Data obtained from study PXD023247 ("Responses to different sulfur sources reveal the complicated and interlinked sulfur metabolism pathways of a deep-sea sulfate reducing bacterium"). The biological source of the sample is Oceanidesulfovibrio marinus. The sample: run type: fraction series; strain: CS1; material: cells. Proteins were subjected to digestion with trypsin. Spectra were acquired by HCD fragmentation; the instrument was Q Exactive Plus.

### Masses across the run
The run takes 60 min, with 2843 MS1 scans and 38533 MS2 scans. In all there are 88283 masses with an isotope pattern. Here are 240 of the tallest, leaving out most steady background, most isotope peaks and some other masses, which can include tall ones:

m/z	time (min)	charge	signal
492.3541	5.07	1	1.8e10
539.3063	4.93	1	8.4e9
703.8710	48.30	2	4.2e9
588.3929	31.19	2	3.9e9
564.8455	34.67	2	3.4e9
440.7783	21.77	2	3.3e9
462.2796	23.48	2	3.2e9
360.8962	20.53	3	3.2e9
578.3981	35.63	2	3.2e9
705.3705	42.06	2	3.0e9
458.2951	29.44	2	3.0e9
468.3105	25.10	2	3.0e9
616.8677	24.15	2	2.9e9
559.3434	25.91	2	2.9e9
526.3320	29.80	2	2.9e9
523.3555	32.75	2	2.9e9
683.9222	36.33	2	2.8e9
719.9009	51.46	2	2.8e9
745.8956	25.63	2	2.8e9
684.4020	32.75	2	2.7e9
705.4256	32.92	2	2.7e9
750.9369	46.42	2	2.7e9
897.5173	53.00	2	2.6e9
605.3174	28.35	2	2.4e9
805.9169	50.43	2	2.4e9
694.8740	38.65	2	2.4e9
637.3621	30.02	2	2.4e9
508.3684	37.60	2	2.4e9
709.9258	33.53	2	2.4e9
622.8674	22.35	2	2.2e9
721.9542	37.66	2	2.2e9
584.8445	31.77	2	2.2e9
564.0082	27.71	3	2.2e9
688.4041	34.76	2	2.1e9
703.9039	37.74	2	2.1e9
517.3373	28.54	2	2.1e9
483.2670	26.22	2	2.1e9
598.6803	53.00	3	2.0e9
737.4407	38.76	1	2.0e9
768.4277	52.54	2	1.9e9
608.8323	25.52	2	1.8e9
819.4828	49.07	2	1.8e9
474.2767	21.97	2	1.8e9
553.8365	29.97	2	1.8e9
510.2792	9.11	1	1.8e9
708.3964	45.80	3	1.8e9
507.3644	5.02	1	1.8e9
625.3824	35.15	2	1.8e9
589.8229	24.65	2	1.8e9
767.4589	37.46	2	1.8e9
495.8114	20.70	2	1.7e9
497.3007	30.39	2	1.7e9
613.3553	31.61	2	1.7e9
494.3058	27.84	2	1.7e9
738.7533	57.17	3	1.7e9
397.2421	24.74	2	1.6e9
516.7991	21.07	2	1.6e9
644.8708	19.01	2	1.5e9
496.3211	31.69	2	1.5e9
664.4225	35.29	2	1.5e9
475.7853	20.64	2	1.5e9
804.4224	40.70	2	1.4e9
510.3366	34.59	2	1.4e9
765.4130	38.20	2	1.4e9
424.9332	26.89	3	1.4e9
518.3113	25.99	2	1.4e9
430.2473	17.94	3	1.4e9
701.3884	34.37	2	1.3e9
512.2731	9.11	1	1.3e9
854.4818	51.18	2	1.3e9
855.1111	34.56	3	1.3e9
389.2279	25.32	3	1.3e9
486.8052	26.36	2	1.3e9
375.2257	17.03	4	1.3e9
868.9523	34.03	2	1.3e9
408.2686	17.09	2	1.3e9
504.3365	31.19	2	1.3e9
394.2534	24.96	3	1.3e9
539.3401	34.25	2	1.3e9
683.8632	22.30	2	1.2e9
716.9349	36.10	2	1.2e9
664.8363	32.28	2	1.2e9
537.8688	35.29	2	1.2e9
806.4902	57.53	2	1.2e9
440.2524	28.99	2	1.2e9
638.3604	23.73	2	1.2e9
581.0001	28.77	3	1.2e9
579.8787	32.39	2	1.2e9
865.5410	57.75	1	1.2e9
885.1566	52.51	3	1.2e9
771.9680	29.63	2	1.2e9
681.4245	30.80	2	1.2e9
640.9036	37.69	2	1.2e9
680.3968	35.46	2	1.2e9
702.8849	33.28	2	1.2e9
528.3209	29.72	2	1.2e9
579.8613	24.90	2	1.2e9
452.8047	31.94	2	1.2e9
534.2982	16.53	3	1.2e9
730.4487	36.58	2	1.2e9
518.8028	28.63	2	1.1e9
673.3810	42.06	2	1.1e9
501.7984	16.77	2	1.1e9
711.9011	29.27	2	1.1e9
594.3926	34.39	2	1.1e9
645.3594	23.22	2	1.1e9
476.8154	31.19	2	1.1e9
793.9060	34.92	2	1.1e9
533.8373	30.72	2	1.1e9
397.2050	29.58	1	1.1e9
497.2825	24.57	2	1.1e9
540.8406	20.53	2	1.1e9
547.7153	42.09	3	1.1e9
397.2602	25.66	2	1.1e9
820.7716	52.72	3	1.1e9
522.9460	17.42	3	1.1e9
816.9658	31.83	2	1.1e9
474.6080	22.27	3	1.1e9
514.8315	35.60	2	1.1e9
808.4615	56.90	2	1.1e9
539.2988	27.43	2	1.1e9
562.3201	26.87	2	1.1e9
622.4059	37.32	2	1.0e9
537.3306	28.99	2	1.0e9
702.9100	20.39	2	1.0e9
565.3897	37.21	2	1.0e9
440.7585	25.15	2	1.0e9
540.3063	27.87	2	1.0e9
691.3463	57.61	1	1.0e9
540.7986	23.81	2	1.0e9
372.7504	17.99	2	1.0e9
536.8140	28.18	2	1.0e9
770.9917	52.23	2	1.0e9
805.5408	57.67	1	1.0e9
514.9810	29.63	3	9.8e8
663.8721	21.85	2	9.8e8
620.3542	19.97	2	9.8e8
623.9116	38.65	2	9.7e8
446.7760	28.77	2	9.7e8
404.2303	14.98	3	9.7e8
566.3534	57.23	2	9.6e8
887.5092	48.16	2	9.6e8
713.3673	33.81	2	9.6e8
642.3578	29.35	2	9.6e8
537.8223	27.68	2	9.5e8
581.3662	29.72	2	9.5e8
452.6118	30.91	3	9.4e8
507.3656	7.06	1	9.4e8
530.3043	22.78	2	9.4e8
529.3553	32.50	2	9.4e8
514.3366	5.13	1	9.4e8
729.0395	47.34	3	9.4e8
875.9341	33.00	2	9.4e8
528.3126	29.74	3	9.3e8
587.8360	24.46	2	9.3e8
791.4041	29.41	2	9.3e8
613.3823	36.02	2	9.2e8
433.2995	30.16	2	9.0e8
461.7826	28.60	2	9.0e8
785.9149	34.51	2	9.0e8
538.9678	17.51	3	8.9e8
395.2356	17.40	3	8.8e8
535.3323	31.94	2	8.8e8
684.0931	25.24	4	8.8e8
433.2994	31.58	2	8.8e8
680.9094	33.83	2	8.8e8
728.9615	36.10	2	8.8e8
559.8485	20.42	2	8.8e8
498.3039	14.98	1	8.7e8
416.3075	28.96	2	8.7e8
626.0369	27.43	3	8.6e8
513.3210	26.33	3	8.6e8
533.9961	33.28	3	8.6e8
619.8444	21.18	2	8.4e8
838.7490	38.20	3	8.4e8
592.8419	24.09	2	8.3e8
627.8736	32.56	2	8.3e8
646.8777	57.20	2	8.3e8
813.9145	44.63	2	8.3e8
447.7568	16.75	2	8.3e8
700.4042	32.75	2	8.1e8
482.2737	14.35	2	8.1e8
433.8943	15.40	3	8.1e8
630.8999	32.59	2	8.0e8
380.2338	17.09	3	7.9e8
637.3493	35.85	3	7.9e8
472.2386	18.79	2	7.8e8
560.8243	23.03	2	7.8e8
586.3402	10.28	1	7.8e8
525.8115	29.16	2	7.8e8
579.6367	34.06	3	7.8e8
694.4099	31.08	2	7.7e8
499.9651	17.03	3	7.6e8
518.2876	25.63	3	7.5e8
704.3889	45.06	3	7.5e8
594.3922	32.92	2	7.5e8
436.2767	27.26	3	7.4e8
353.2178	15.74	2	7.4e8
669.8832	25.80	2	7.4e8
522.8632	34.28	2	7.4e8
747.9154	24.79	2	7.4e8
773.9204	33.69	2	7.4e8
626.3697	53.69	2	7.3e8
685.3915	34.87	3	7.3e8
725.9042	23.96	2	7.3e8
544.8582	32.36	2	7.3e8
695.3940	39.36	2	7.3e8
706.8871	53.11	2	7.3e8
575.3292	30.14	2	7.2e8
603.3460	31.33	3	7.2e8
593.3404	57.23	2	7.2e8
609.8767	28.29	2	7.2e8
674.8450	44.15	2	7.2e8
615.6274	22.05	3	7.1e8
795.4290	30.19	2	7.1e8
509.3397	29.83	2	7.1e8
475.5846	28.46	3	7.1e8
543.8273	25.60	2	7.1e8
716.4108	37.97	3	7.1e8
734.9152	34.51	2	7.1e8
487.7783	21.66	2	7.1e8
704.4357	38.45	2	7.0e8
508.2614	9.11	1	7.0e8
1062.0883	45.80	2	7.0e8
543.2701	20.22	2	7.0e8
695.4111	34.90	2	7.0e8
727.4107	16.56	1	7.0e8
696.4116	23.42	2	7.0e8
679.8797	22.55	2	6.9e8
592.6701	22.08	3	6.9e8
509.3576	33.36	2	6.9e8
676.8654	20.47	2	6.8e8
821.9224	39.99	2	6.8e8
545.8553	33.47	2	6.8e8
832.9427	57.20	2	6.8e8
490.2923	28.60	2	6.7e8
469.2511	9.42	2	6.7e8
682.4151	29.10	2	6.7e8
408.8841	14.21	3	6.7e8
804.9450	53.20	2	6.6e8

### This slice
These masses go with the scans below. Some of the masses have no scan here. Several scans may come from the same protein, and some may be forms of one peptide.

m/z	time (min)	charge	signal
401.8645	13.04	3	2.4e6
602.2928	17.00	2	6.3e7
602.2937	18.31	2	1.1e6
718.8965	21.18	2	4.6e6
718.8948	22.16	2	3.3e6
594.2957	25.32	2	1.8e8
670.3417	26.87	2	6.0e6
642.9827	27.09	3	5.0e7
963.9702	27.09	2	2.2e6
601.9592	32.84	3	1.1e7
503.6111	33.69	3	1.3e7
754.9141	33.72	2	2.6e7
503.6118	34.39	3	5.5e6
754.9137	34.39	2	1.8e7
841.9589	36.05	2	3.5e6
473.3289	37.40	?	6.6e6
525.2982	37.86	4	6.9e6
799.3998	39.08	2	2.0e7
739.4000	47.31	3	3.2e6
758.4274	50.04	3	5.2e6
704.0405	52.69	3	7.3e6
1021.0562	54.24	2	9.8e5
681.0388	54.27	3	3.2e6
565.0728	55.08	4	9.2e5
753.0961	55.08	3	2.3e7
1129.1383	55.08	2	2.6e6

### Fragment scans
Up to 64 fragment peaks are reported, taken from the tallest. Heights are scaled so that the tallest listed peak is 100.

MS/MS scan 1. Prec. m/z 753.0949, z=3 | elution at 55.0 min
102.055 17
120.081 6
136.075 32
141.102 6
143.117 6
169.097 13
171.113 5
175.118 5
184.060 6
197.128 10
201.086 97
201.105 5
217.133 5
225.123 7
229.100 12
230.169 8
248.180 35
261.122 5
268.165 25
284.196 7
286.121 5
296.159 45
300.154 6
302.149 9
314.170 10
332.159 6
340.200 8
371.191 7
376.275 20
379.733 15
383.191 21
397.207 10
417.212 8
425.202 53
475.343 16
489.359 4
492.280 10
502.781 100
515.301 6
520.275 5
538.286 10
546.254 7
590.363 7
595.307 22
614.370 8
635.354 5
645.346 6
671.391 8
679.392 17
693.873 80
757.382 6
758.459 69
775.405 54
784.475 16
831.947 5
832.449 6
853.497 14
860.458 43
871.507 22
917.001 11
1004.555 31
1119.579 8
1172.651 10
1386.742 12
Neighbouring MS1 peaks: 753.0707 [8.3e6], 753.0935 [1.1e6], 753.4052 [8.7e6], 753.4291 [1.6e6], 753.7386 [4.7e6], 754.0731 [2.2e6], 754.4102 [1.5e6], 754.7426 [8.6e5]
Best match: [+229.1629]-EGVVGLSPFGPMVPADVK[+229.1629]
ID confidence: secure
Protein: BMP family ABC transporter substrate-binding protein (DQK91_01575, A0A6P1ZQ49)
Peaks accounted for:
* 758.459 = y5
* 268.165 = VPA internal
* 871.507 = b7
* 383.191 = VPAD internal
* 376.275 = y1
* 102.055 = immonium E
* 784.475 = b6
* 475.343 = y2
* 379.733 = y5++
* 853.497 = b7-H2O
* 1172.651 = b10
* 302.149 = PFG internal
* 671.391 = b5
* 614.370 = b4
* 230.169 = cleaved tag
* 332.159 = SPF internal
* 515.301 = b3
* 120.081 = immonium F
* 286.121 = GPM internal

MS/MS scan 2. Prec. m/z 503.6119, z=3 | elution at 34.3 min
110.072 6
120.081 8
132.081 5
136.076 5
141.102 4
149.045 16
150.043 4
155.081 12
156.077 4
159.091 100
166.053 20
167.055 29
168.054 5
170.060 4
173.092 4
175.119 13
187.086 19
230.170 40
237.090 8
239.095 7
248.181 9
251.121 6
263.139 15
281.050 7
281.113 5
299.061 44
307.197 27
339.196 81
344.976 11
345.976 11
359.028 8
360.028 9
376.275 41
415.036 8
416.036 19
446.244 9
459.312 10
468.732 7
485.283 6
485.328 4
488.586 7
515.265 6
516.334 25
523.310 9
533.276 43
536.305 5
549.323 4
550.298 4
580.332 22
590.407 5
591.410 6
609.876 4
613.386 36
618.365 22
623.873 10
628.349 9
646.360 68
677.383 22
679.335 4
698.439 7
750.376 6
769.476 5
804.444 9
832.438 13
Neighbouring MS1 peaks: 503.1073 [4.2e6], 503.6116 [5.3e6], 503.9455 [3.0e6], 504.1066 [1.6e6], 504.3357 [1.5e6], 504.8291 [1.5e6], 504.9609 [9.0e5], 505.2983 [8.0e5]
Best match: [+229.1629]-SESLWPGM[+15.9949]K[+229.1629]
ID confidence: secure
Protein: BMP family ABC transporter substrate-binding protein (DQK91_01575, A0A6P1ZQ49)
Peaks accounted for:
* 159.091 = immonium W
* 339.196 = y4++
* 646.360 = b4
* 533.276 = b3
* 376.275 = y1
* 230.170 = cleaved tag
* 613.386 = y4-CH4SO
* 307.197 = y4-CH4SO++
* 516.334 = y3-CH4SO
* 677.383 = y4
* 618.365 = a4
* 580.332 = y3
* 832.438 = b5
* 155.081 = PG internal
* 459.312 = y2-CH4SO
* 523.310 = y2
* 628.349 = b4-H2O
* 804.444 = a5
* 446.244 = b2
* 515.265 = b3-H2O

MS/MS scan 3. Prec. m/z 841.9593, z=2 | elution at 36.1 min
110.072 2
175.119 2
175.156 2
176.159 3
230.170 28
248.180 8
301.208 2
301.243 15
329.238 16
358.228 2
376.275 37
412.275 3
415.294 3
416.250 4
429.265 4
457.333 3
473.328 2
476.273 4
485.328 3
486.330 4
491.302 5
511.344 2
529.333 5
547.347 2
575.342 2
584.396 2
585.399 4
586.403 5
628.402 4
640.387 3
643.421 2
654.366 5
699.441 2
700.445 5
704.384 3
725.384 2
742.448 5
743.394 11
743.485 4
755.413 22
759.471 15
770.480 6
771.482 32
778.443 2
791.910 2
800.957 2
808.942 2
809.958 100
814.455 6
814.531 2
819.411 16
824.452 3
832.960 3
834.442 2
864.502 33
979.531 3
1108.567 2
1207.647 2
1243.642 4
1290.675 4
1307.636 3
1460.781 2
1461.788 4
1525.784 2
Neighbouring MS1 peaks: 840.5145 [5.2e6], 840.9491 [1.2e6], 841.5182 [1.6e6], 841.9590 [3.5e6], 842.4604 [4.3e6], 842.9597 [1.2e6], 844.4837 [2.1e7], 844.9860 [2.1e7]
Best match: [+229.1629]-VM[+15.9949]VEDPIYDK[+229.1629]
ID confidence: secure
Protein: Betaine-aldehyde dehydrogenase (betB, A0ABX6NKS1)
Peaks accounted for:
* 809.958 = p-CH4SO++
* 376.275 = y1
* 864.502 = y5
* 230.170 = cleaved tag
* 755.413 = b5-CH4SO
* 819.411 = b5
* 329.238 = b1
* 301.243 = a1
* 654.366 = y3
* 491.302 = y2
* 1243.642 = b9-CH4SO
* 1290.675 = y9-CH4SO
* 476.273 = b2
* 979.531 = y6
* 412.275 = b2-CH4SO
* 1307.636 = b9
* 640.387 = b4-CH4SO
* 704.384 = b4
* 511.344 = b3-CH4SO
* 1108.567 = y7
* 575.342 = b3
* 1207.647 = y8
* 547.347 = a3

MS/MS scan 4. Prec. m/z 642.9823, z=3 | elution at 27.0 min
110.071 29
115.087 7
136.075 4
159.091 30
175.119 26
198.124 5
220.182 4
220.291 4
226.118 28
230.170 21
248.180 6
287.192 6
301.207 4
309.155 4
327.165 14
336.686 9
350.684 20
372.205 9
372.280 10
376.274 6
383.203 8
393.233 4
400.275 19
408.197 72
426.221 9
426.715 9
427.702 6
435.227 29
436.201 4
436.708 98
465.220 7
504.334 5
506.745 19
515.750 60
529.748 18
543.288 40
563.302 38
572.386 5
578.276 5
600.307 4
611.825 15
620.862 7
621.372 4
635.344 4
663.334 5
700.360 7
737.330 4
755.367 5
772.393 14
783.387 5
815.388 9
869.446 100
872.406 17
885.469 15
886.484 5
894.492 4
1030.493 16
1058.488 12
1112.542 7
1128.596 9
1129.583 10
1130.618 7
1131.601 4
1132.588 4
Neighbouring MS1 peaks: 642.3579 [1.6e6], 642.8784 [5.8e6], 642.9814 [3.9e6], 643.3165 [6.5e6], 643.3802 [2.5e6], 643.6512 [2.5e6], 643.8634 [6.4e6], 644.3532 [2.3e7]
Best match: [+229.1629]-AFDHDGWPQTPAAER
ID confidence: secure
Protein: Betaine-aldehyde dehydrogenase (betB, A0ABX6NKS1)
Peaks accounted for:
* 869.446 = y8
* 436.708 = b6++
* 408.197 = b5++
* 543.288 = y5
* 563.302 = b3
* 159.091 = immonium W
* 435.227 = y8++
* 110.071 = immonium H
* 226.118 = PQ internal
* 175.119 = y1
* 230.170 = cleaved tag
* 350.684 = b4++
* 529.748 = b7++
* 872.406 = b6
* 1030.493 = a7
* 772.393 = y7
* 327.165 = PQT internal
* 1058.488 = b7
* 426.715 = y8-NH3++
* 426.221 = y8-H2O++
* 815.388 = b5
* 700.360 = b4
* 1112.542 = y10
* 427.702 = b6-H2O++
* 198.124 = PQ-CO internal
* 755.367 = y7-NH3
* 578.276 = b8++
* 301.207 = b1
* 309.155 = PQT-H2O internal

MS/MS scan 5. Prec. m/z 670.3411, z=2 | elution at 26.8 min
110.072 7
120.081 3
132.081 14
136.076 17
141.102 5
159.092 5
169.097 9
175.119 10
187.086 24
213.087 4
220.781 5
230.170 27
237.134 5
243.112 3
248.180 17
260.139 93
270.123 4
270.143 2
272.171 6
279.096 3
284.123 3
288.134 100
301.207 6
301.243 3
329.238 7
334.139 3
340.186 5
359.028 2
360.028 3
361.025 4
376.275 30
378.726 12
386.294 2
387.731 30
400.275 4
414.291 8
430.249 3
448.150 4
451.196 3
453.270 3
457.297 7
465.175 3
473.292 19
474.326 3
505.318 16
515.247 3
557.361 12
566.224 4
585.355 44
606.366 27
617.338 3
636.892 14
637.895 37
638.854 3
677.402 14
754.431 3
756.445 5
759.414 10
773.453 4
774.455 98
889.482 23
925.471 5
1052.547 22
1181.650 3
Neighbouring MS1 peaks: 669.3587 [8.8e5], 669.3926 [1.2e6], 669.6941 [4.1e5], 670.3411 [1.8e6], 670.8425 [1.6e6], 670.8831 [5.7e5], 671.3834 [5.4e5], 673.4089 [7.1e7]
Best match: TWYDPATEK[+229.1629]
ID confidence: secure
Protein: BMP family ABC transporter substrate-binding protein (DQK91_01575, A0A6P1ZQ49)
Peaks accounted for:
* 288.134 = b2
* 774.455 = y5
* 260.139 = a2
* 376.275 = y1
* 387.731 = y5++
* 230.170 = cleaved tag
* 606.366 = y3
* 889.482 = y6
* 1052.547 = y7
* 136.076 = immonium Y
* 505.318 = y2
* 677.402 = y4
* 378.726 = y5-H2O++
* 169.097 = PA internal
* 159.092 = immonium W
* 141.102 = PA-CO internal
* 756.445 = y5-H2O
* 270.123 = b2-H2O
* 566.224 = b4
* 213.087 = DP internal
* 465.175 = WYD internal
* 451.196 = b3
* 284.123 = DPA internal
* 279.096 = YD internal
* 270.143 = PAT internal

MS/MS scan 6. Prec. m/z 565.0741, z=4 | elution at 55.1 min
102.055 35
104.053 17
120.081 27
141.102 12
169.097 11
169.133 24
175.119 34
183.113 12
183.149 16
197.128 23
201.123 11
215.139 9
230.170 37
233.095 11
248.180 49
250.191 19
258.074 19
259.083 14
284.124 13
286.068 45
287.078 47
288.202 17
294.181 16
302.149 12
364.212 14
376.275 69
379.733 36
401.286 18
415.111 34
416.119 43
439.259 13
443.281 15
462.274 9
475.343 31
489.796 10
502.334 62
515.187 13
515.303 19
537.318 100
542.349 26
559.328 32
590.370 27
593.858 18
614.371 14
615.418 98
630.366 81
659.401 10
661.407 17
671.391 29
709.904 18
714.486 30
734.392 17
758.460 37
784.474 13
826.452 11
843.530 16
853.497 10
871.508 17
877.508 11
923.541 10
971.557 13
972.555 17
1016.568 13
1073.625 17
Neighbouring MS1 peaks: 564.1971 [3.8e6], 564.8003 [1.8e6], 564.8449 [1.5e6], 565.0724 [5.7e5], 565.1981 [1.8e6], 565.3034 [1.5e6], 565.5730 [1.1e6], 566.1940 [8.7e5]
The same neutral mass as scan 1, at another charge and at about the same time. Recurring here: scan 1's b4, b5, b6, b7, y1, y2, y5 and y5++.
Best match: [+229.1629]-EGVVGLSPFGPMVPADVK[+229.1629]
ID confidence: secure
Protein: BMP family ABC transporter substrate-binding protein (DQK91_01575, A0A6P1ZQ49)
Peaks accounted for:
* 376.275 = y1
* 758.460 = y5
* 230.170 = cleaved tag
* 379.733 = y5++
* 102.055 = immonium E
* 475.343 = y2
* 671.391 = b5
* 120.081 = immonium F
* 590.370 = y3
* 515.303 = b3
* 104.053 = immonium M
* 871.508 = b7
* 661.407 = y4
* 614.371 = b4
* 284.124 = PAD internal
* 784.474 = b6
* 302.149 = PFG internal
* 853.497 = b7-H2O

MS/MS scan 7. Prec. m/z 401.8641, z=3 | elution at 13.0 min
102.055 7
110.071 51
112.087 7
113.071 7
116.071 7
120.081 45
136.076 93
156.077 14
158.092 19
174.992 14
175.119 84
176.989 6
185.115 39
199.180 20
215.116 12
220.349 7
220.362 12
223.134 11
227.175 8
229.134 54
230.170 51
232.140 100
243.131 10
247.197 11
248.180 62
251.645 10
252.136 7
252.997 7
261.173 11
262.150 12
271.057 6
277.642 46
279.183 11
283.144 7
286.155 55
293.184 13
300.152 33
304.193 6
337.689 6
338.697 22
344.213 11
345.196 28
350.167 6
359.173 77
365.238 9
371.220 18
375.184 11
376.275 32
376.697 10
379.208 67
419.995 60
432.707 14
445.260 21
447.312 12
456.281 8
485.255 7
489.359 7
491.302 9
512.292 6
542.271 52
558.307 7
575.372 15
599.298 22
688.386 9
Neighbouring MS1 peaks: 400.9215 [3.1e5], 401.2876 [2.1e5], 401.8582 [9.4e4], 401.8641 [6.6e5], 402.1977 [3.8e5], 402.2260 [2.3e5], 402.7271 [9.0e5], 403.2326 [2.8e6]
Best match: [+229.1629]-NM[+15.9949]GNYFGR
ID confidence: secure
Protein: BMP family ABC transporter substrate-binding protein (DQK91_01575, A0A6P1ZQ49)
Peaks accounted for:
* 232.140 = y2
* 136.076 = immonium Y
* 175.119 = y1
* 379.208 = y3
* 542.271 = y4
* 230.170 = cleaved tag
* 120.081 = immonium F
* 158.092 = y1-NH3
* 215.116 = y2-NH3
* 344.213 = b1
* 112.087 = immonium R-NH3

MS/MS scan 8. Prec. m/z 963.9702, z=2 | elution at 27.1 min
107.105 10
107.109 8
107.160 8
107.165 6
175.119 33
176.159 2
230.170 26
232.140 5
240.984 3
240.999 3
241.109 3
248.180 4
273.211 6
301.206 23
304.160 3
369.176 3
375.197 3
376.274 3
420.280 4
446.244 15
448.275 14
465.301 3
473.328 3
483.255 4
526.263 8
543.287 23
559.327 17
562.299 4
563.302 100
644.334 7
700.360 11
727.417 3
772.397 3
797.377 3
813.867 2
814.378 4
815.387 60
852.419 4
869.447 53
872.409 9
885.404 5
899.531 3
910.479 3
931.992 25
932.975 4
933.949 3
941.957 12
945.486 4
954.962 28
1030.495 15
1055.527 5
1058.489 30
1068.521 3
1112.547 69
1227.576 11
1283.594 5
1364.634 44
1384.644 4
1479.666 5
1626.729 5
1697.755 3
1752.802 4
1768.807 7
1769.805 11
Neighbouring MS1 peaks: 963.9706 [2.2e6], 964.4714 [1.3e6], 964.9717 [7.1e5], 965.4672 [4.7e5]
The same neutral mass as scan 4, at another charge and at about the same time. Shared peaks include scan 4's b5, b6, b7, y1, y5, y7, y8 and y10.
Best match: [+229.1629]-AFDHDGWPQTPAAER
ID confidence: secure
Protein: Betaine-aldehyde dehydrogenase (betB, A0ABX6NKS1)
Peaks accounted for:
* 563.302 = b3
* 1112.547 = y10
* 815.387 = b5
* 869.447 = y8
* 1364.634 = y12
* 175.119 = y1
* 1058.489 = b7
* 954.962 = p-H2O++
* 230.170 = cleaved tag
* 301.206 = b1
* 543.287 = y5
* 1030.495 = a7
* 448.275 = b2
* 700.360 = b4
* 1227.576 = y11
* 872.409 = b6
* 526.263 = y5-NH3
* 644.334 = y6
* 273.211 = a1
* 1055.527 = y9
* 1479.666 = y13
* 1626.729 = y14
* 1283.594 = b9
* 852.419 = y8-NH3
* 1752.802 = b14
* 1384.644 = b10
* 420.280 = a2
* 304.160 = y2
* 369.176 = PAAE internal
* 772.397 = y7
* 797.377 = b5-H2O
* 375.197 = y3
* 813.867 = y14++

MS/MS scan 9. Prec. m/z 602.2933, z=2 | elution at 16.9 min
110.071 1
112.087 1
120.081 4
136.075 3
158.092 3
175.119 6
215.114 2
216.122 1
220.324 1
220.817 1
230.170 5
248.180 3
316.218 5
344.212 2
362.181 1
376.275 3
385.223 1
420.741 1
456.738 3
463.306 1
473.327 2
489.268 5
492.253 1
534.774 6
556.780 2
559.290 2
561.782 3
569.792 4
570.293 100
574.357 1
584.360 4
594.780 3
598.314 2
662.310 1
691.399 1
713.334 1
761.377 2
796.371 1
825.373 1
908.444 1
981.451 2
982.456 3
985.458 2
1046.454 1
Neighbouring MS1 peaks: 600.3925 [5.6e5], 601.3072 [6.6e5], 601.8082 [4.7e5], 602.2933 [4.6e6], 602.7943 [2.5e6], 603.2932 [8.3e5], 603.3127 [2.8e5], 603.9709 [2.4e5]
Best match: [+229.1629]-NM[+15.9949]GNYFGR
ID confidence: probable
Protein: BMP family ABC transporter substrate-binding protein (DQK91_01575, A0A6P1ZQ49)
Peaks accounted for:
* 570.293 = p-CH4SO++
* 175.119 = y1
* 230.170 = cleaved tag
* 316.218 = a1
* 120.081 = immonium F
* 136.075 = immonium Y
* 158.092 = y1-NH3
* 215.114 = y2-NH3
* 761.377 = b5-CH4SO
* 344.212 = b1
* 598.314 = b4-CH4SO
* 796.371 = y7-CH4SO
* 112.087 = immonium R-NH3
* 662.310 = b4
* 362.181 = y3-NH3
* 713.334 = y6
* 908.444 = b6-CH4SO
* 825.373 = b5

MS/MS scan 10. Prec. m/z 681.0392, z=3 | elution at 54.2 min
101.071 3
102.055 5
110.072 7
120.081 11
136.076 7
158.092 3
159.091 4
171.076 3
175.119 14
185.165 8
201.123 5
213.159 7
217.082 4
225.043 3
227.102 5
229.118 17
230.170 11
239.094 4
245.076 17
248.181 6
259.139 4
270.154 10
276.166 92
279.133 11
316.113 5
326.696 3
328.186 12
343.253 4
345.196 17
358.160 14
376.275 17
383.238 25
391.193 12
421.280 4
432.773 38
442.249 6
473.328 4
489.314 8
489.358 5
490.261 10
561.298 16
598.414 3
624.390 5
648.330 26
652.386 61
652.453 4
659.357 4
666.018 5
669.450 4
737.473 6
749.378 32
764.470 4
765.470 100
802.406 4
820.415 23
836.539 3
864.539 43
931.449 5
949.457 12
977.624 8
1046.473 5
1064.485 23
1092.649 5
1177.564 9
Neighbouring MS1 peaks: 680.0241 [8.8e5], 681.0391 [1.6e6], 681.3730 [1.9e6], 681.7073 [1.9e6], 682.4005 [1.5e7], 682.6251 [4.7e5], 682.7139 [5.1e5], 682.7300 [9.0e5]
Best match: [+229.1629]-DPPLLVLDEATSAVDTR
ID confidence: secure
Protein: ABC transporter ATP-binding protein (E8L03_10215, A0ABX6NG76)
Peaks accounted for:
* 765.470 = b5
* 276.166 = y2
* 652.386 = b4
* 864.539 = b6
* 749.378 = y7
* 648.330 = y6
* 820.415 = y8
* 1064.485 = y10
* 245.076 = DE internal
* 345.196 = b1
* 229.118 = LD internal
* 561.298 = y5
* 175.119 = y1
* 358.160 = LDE internal
* 949.457 = y9
* 328.186 = VLD internal
* 391.193 = y3
* 230.170 = cleaved tag
* 490.261 = y4
* 1177.564 = y11
* 185.165 = LV-CO internal
* 977.624 = b7
* 213.159 = LV internal
* 737.473 = a5
* 442.249 = b2
* 1046.473 = y10-H2O
* 316.113 = DEA internal
* 624.390 = a4
* 1092.649 = b8
* 931.449 = y9-H2O
* 201.123 = LD-CO internal
* 102.055 = immonium E
* 217.082 = DT internal
* 802.406 = y8-H2O
* 421.280 = PPLL internal
* 259.139 = y2-NH3
* 836.539 = a6
* 158.092 = y1-NH3

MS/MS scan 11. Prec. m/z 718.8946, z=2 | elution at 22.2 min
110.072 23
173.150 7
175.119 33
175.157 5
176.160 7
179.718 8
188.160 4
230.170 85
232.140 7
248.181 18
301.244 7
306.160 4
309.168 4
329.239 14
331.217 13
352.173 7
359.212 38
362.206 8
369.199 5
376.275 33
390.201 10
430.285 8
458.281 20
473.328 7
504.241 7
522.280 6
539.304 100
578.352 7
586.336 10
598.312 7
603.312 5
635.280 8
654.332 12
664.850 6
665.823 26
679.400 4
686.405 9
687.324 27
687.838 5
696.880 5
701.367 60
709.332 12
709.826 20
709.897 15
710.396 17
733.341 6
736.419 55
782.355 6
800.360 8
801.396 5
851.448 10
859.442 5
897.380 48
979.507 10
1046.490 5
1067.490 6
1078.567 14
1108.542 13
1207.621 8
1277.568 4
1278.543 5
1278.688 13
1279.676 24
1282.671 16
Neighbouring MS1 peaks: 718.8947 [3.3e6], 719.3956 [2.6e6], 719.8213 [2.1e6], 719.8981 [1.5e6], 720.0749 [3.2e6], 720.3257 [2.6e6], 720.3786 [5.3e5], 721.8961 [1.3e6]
Best match: [+229.1629]-EVQDGTW[+15.9949]K[+229.1629]
ID confidence: probable
Protein: BMP family ABC transporter substrate-binding protein (DQK91_01575, A0A6P1ZQ49)
Peaks accounted for:
* 230.170 = cleaved tag
* 701.367 = b4
* 736.419 = y4
* 359.212 = b1
* 376.275 = y1
* 458.281 = b2
* 710.396 = p-H2O++ 13C
* 709.897 = p-H2O++
* 1078.567 = y7
* 331.217 = a1
* 851.448 = y5
* 586.336 = b3
* 979.507 = y6
* 430.285 = a2
* 578.352 = y2
* 859.442 = b6
* 679.400 = y3

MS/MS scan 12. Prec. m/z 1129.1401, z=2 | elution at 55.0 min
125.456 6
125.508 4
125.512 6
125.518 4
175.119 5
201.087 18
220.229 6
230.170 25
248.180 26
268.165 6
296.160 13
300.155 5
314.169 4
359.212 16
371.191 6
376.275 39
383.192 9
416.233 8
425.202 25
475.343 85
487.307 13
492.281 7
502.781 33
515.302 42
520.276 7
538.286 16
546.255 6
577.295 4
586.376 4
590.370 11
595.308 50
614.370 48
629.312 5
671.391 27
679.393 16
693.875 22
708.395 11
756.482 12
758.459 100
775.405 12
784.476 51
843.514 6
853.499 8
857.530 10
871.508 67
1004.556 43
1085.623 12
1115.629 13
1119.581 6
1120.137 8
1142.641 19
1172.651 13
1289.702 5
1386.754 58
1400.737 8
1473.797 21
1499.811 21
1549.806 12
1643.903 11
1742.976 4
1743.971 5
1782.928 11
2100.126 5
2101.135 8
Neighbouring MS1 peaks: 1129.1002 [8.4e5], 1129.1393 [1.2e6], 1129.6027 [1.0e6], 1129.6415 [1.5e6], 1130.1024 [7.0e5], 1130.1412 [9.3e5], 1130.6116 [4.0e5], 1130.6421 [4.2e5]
The same neutral mass as scan 6, at another charge and at about the same time. Recurring here: that scan's b4, b5, b6, b7, y1, y2, y3 and y5.
Best match: [+229.1629]-EGVVGLSPFGPMVPADVK[+229.1629]
ID confidence: secure
Protein: BMP family ABC transporter substrate-binding protein (DQK91_01575, A0A6P1ZQ49)
Peaks accounted for:
* 758.459 = y5
* 475.343 = y2
* 871.508 = b7
* 1386.754 = y11
* 784.476 = b6
* 614.370 = b4
* 515.302 = b3
* 376.275 = y1
* 671.391 = b5
* 230.170 = cleaved tag
* 1473.797 = y12
* 1499.811 = b13
* 1142.641 = y9
* 359.212 = b1
* 1115.629 = b9
* 1172.651 = b10
* 487.307 = a3
* 756.482 = a6
* 1085.623 = y8
* 1782.928 = b16
* 590.370 = y3
* 1643.903 = y14
* 857.530 = y6
* 383.192 = VPAD internal
* 416.233 = b2
* 1120.137 = p-H2O++
* 853.499 = b7-H2O
* 1400.737 = b12
* 843.514 = a7
* 268.165 = VPA internal
* 629.312 = PFGPMV internal
* 1289.702 = y10
* 1743.971 = y15 13C
* 586.376 = a4
* 1742.976 = y15

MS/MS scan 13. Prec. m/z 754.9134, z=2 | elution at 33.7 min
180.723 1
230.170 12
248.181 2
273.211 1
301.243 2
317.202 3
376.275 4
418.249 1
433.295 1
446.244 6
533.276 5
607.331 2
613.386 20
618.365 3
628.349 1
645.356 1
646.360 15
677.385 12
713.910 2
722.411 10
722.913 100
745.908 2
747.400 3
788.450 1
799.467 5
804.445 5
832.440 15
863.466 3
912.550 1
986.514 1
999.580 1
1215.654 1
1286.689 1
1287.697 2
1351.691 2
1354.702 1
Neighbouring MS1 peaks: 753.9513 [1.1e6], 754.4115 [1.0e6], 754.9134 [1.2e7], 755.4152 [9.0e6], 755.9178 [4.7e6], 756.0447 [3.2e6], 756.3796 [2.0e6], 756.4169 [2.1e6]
Same neutral mass as scan 2, in a different charge state. The peaks in common include scan 2's b2, b3, b4, b5, y1 and y4.
Best match: [+229.1629]-SESLWPGM[+15.9949]K[+229.1629]
ID confidence: secure
Protein: BMP family ABC transporter substrate-binding protein (DQK91_01575, A0A6P1ZQ49)
Peaks accounted for:
* 722.913 = p-CH4SO++
* 613.386 = y4-CH4SO
* 832.440 = b5
* 646.360 = b4
* 677.385 = y4
* 230.170 = cleaved tag
* 446.244 = b2
* 533.276 = b3
* 804.445 = a5
* 799.467 = y5-CH4SO
* 376.275 = y1
* 863.466 = y5
* 618.365 = a4
* 317.202 = b1
* 745.908 = p-H2O++
* 628.349 = b4-H2O
* 999.580 = y7-CH4SO
* 418.249 = a2
* 912.550 = y6-CH4SO
* 986.514 = b7

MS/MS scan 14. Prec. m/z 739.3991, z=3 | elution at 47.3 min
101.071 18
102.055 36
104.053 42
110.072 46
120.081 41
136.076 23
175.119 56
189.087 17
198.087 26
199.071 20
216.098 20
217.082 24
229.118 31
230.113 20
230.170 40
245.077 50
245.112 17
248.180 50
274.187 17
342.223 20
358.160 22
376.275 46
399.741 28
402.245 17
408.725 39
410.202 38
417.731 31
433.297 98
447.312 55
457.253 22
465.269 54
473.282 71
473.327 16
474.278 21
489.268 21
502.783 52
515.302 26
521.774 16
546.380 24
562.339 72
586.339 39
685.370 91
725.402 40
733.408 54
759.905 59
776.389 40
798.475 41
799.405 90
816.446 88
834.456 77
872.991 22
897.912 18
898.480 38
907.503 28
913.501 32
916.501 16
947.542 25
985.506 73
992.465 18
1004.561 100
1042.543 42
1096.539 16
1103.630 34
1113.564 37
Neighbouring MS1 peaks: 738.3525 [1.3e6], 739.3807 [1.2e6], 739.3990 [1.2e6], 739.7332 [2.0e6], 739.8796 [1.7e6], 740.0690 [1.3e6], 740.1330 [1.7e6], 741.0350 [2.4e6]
Best match: [+229.1629]-GIN[+0.9840]AFTLGVQSVNPDAQVR
ID confidence: probable
Protein: BMP family ABC transporter substrate-binding protein (DQK91_01575, A0A6P1ZQ49)
Peaks accounted for:
* 1004.561 = b8
* 799.405 = y7
* 816.446 = b6-H2O
* 834.456 = b6
* 985.506 = y9
* 473.282 = y4
* 175.119 = y1
* 733.408 = b5
* 120.081 = immonium F
* 230.170 = cleaved tag
* 586.339 = b4
* 898.480 = y8
* 1113.564 = y10
* 1103.630 = b9
* 515.302 = b3
* 947.542 = b7
* 101.071 = immonium Q
* 402.245 = y3
* 274.187 = y2
* 1096.539 = y10-NH3

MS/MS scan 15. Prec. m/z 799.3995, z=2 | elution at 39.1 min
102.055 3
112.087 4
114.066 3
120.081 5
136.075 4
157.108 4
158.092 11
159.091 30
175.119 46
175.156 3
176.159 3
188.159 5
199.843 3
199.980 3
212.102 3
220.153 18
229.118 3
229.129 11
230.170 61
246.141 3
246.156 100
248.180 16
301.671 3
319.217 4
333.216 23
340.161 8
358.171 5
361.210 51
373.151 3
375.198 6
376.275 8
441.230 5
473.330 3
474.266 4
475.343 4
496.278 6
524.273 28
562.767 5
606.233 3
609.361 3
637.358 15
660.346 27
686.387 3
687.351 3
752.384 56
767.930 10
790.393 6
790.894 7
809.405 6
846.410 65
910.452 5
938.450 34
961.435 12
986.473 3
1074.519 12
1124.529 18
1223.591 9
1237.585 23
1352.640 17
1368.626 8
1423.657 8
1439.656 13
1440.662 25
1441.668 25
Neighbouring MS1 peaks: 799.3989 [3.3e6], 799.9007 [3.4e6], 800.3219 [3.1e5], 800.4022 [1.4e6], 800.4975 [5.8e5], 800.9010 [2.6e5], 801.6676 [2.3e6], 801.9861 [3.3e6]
Best match: [+229.1629]-MYIDGEWVEAR
ID confidence: secure
Protein: Betaine-aldehyde dehydrogenase (betB, A0ABX6NKS1)
Peaks accounted for:
* 246.156 = y2
* 846.410 = y7
* 230.170 = cleaved tag
* 752.384 = b4
* 361.210 = b1
* 175.119 = y1
* 938.450 = b6
* 159.091 = immonium W
* 524.273 = b2
* 660.346 = y5
* 333.216 = a1
* 1237.585 = y10
* 1124.529 = b7
* 1352.640 = b9
* 637.358 = b3
* 1074.519 = y9
* 961.435 = y8
* 229.129 = y2-NH3
* 158.092 = y1-NH3
* 1223.591 = b8
* 790.894 = p-H2O++ 13C
* 496.278 = a2
* 790.393 = p-H2O++
* 809.405 = b5
* 375.198 = y3
* 910.452 = a6
* 358.171 = y3-NH3
* 136.075 = immonium Y
* 157.108 = y1-H2O
* 112.087 = immonium R-NH3
* 474.266 = y4
* 229.118 = ID internal
* 102.055 = immonium E
* 373.151 = GEW internal
* 609.361 = a3

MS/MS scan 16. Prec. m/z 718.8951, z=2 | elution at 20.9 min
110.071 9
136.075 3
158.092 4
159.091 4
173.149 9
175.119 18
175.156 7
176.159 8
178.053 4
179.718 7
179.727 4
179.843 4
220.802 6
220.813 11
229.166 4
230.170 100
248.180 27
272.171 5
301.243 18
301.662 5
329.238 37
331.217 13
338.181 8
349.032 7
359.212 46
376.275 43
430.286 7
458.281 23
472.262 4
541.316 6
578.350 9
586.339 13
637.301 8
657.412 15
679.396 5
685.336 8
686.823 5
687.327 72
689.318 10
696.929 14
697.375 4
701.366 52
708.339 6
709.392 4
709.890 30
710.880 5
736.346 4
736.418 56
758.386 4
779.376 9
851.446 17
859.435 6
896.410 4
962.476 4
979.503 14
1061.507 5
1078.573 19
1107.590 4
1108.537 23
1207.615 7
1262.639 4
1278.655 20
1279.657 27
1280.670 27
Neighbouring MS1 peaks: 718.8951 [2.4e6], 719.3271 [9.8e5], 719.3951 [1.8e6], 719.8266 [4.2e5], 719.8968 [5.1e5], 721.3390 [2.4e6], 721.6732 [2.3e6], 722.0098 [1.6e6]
The same precursor as scan 11. Shared peaks include scan 11's b6, y1, y2, y3, y4, y5, y6 and y7.
Best match: [+229.1629]-EVQDGTW[+15.9949]K[+229.1629]
ID confidence: probable
Protein: BMP family ABC transporter substrate-binding protein (DQK91_01575, A0A6P1ZQ49)
Peaks accounted for:
* 230.170 = cleaved tag
* 736.418 = y4
* 701.366 = b4
* 359.212 = b1
* 376.275 = y1
* 709.890 = p-H2O++
* 458.281 = b2
* 1078.573 = y7
* 851.446 = y5
* 979.503 = y6
* 331.217 = a1
* 586.339 = b3
* 578.350 = y2
* 430.286 = a2
* 859.435 = b6
* 679.396 = y3
* 1061.507 = b7
* 758.386 = b5
* 159.091 = immonium W
* 962.476 = y6-NH3

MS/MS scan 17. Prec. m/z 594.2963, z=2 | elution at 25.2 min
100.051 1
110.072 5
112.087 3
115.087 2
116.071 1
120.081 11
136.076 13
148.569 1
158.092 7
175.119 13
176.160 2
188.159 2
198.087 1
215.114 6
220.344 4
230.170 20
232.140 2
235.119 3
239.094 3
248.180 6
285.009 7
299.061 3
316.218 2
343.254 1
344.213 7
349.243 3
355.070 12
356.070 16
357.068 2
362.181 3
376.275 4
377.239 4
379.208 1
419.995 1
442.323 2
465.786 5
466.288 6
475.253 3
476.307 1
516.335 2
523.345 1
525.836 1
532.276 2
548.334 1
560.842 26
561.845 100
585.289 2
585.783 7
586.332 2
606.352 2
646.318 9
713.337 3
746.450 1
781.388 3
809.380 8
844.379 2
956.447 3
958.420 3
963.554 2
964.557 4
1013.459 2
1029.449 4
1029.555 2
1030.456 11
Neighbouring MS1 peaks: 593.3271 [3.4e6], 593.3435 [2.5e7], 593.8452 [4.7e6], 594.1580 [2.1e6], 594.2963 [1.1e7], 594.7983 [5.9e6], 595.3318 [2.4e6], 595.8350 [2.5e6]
Compared with scan 7, this peptide measures about 15.99 Da lighter. Recurring here: that scan's b1, y1, y2 and y3.
Best match: [+229.1629]-NMGNYFGR
ID confidence: secure
Protein: BMP family ABC transporter substrate-binding protein (DQK91_01575, A0A6P1ZQ49)
Peaks accounted for:
* 230.170 = cleaved tag
* 175.119 = y1
* 136.076 = immonium Y
* 120.081 = immonium F
* 646.318 = b4
* 809.380 = b5
* 585.783 = p-NH3++
* 344.213 = b1
* 158.092 = y1-NH3
* 215.114 = y2-NH3
* 112.087 = immonium R-NH3
* 362.181 = y3-NH3
* 781.388 = a5
* 956.447 = b6
* 475.253 = b2
* 713.337 = y6
* 844.379 = y7
* 232.140 = y2
* 585.289 = p-H2O++
* 316.218 = a1
* 532.276 = b3
* 379.208 = y3

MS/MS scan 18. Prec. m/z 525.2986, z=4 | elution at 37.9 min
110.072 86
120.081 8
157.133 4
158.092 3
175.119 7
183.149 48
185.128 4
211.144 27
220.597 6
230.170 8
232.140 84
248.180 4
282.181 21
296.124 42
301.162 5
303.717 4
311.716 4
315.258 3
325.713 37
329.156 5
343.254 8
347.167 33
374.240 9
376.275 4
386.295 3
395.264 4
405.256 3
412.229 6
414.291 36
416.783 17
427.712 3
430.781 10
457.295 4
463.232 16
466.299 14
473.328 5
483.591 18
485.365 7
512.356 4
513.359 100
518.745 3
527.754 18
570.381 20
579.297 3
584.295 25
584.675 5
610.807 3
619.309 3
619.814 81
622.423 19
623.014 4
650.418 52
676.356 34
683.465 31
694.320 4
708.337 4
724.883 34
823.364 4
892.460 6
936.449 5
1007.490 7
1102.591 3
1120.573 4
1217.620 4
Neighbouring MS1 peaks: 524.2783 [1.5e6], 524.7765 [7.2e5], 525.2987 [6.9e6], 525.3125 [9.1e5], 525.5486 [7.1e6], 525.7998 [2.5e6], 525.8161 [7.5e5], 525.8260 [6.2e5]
Best match: unassigned

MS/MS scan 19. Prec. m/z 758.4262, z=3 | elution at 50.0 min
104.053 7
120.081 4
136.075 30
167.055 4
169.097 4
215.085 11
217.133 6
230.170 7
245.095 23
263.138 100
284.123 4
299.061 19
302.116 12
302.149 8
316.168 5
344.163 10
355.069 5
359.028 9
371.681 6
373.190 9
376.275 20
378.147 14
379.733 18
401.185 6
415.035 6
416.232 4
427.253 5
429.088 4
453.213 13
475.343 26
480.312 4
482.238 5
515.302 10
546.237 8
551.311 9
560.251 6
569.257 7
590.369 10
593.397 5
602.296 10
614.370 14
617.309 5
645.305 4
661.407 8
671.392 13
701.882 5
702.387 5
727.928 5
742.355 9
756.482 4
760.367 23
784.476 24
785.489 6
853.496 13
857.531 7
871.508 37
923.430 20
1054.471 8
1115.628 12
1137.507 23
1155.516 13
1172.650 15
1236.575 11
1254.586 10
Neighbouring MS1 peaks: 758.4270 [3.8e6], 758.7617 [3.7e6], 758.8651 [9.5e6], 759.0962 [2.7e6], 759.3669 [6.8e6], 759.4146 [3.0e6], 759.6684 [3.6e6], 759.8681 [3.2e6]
Relative to scan 6, this peptide measures about 15.99 Da heavier. Recurring here: scan 6's b5, b6, b7, y1, y2, y3, y4 and y5++.
Best match: [+229.1629]-EGVVGLSPFGPM[+15.9949]VPADVK[+229.1629]
ID confidence: secure
Protein: BMP family ABC transporter substrate-binding protein (DQK91_01575, A0A6P1ZQ49)
Peaks accounted for:
* 871.508 = b7
* 475.343 = y2
* 784.476 = b6
* 376.275 = y1
* 379.733 = y5++
* 1172.650 = b10
* 614.370 = b4
* 853.496 = b7-H2O
* 671.392 = b5
* 1115.628 = b9
* 302.116 = GPM[+15.9949] internal
* 344.163 = PM[+15.9949]V internal
* 515.302 = b3
* 590.369 = y3
* 551.311 = y8++
* 302.149 = PFG internal
* 546.237 = PFGPM[+15.9949] internal
* 661.407 = y4
* 104.053 = immonium M
* 230.170 = cleaved tag
* 857.531 = y6
* 401.185 = GPM[+15.9949]V internal
* 702.387 = y11++ 13C
* 701.882 = y11++
* 756.482 = a6
* 120.081 = immonium F
* 645.305 = PFGPM[+15.9949]V internal
* 416.232 = b2
* 284.123 = PAD internal

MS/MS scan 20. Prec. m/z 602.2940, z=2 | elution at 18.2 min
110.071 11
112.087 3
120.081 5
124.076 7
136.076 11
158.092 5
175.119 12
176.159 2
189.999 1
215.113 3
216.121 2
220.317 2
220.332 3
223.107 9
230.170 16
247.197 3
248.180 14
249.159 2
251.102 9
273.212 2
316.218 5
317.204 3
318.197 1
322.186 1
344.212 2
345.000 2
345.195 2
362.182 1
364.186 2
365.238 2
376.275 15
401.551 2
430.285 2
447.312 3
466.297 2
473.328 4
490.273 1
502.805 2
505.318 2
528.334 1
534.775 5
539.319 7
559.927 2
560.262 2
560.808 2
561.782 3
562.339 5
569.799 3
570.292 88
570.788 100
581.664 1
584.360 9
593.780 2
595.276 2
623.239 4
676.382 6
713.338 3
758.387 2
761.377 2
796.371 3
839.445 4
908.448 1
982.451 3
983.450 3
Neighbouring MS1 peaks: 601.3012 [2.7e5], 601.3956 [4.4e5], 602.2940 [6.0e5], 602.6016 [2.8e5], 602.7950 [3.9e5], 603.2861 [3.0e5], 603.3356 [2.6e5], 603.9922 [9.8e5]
Same precursor as scan 9. Recurring here: scan 9's b1, y1 and y6.
Best match: [+229.1629]-NM[+15.9949]GNYFGR
ID confidence: probable
Protein: BMP family ABC transporter substrate-binding protein (DQK91_01575, A0A6P1ZQ49)
Peaks accounted for:
* 570.292 = p-CH4SO++
* 230.170 = cleaved tag
* 175.119 = y1
* 136.076 = immonium Y
* 120.081 = immonium F
* 316.218 = a1
* 158.092 = y1-NH3
* 713.338 = y6
* 796.371 = y7-CH4SO
* 215.113 = y2-NH3
* 112.087 = immonium R-NH3
* 761.377 = b5-CH4SO
* 344.212 = b1
* 593.780 = p-NH3++
* 362.182 = y3-NH3
* 908.448 = b6-CH4SO

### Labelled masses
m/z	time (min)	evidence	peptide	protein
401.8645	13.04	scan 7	[+229.1629]-NM[+15.9949]GNYFGR	BMP family ABC transporter substrate-binding protein (A0A6P1ZQ49)
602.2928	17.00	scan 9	[+229.1629]-NM[+15.9949]GNYFGR	BMP family ABC transporter substrate-binding protein (A0A6P1ZQ49)
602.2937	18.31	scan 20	[+229.1629]-NM[+15.9949]GNYFGR	BMP family ABC transporter substrate-binding protein (A0A6P1ZQ49)
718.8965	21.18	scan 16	[+229.1629]-EVQDGTW[+15.9949]K[+229.1629]	BMP family ABC transporter substrate-binding protein (A0A6P1ZQ49)
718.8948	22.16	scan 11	[+229.1629]-EVQDGTW[+15.9949]K[+229.1629]	BMP family ABC transporter substrate-binding protein (A0A6P1ZQ49)
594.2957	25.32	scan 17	[+229.1629]-NMGNYFGR	BMP family ABC transporter substrate-binding protein (A0A6P1ZQ49)
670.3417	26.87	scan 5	TWYDPATEK[+229.1629]	BMP family ABC transporter substrate-binding protein (A0A6P1ZQ49)
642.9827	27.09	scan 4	[+229.1629]-AFDHDGWPQTPAAER	betB
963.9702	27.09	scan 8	[+229.1629]-AFDHDGWPQTPAAER	betB
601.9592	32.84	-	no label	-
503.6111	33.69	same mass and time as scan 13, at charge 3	[+229.1629]-SESLWPGM[+15.9949]K[+229.1629]	BMP family ABC transporter substrate-binding protein (A0A6P1ZQ49)
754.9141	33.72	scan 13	[+229.1629]-SESLWPGM[+15.9949]K[+229.1629]	BMP family ABC transporter substrate-binding protein (A0A6P1ZQ49)
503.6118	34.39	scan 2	[+229.1629]-SESLWPGM[+15.9949]K[+229.1629]	BMP family ABC transporter substrate-binding protein (A0A6P1ZQ49)
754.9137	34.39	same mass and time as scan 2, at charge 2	[+229.1629]-SESLWPGM[+15.9949]K[+229.1629]	BMP family ABC transporter substrate-binding protein (A0A6P1ZQ49)
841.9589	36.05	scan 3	[+229.1629]-VM[+15.9949]VEDPIYDK[+229.1629]	betB
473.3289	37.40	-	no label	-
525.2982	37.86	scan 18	no label	-
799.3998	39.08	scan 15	[+229.1629]-MYIDGEWVEAR	betB
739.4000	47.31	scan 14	[+229.1629]-GIN[+0.9840]AFTLGVQSVNPDAQVR	BMP family ABC transporter substrate-binding protein (A0A6P1ZQ49)
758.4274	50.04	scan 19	[+229.1629]-EGVVGLSPFGPM[+15.9949]VPADVK[+229.1629]	BMP family ABC transporter substrate-binding protein (A0A6P1ZQ49)
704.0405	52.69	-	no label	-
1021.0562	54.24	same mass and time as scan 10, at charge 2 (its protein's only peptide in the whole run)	[+229.1629]-DPPLLVLDEATSAVDTR	ABC transporter ATP-binding protein (A0ABX6NG76) (rests on one peptide)
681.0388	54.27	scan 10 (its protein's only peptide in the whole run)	[+229.1629]-DPPLLVLDEATSAVDTR	ABC transporter ATP-binding protein (A0ABX6NG76) (rests on one peptide)
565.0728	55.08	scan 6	[+229.1629]-EGVVGLSPFGPMVPADVK[+229.1629]	BMP family ABC transporter substrate-binding protein (A0A6P1ZQ49)
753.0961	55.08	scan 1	[+229.1629]-EGVVGLSPFGPMVPADVK[+229.1629]	BMP family ABC transporter substrate-binding protein (A0A6P1ZQ49)
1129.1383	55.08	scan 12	[+229.1629]-EGVVGLSPFGPMVPADVK[+229.1629]	BMP family ABC transporter substrate-binding protein (A0A6P1ZQ49)

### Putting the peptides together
- Scans 1, 2, 5, 6, 7, 9, 11, 12, 13, 14, 16, 17, 19 and 20: 6 peptides of BMP family ABC transporter substrate-binding protein (DQK91_01575, A0A6P1ZQ49). These scans cover residues 124-131, 166-184, 190-198 and 265-299 of its 356 residues.
- Scans 3, 4, 8 and 15: 3 peptides of Betaine-aldehyde dehydrogenase (betB, A0ABX6NKS1). These scans cover residues 6-16, 53-67 and 290-299 of its 491 residues.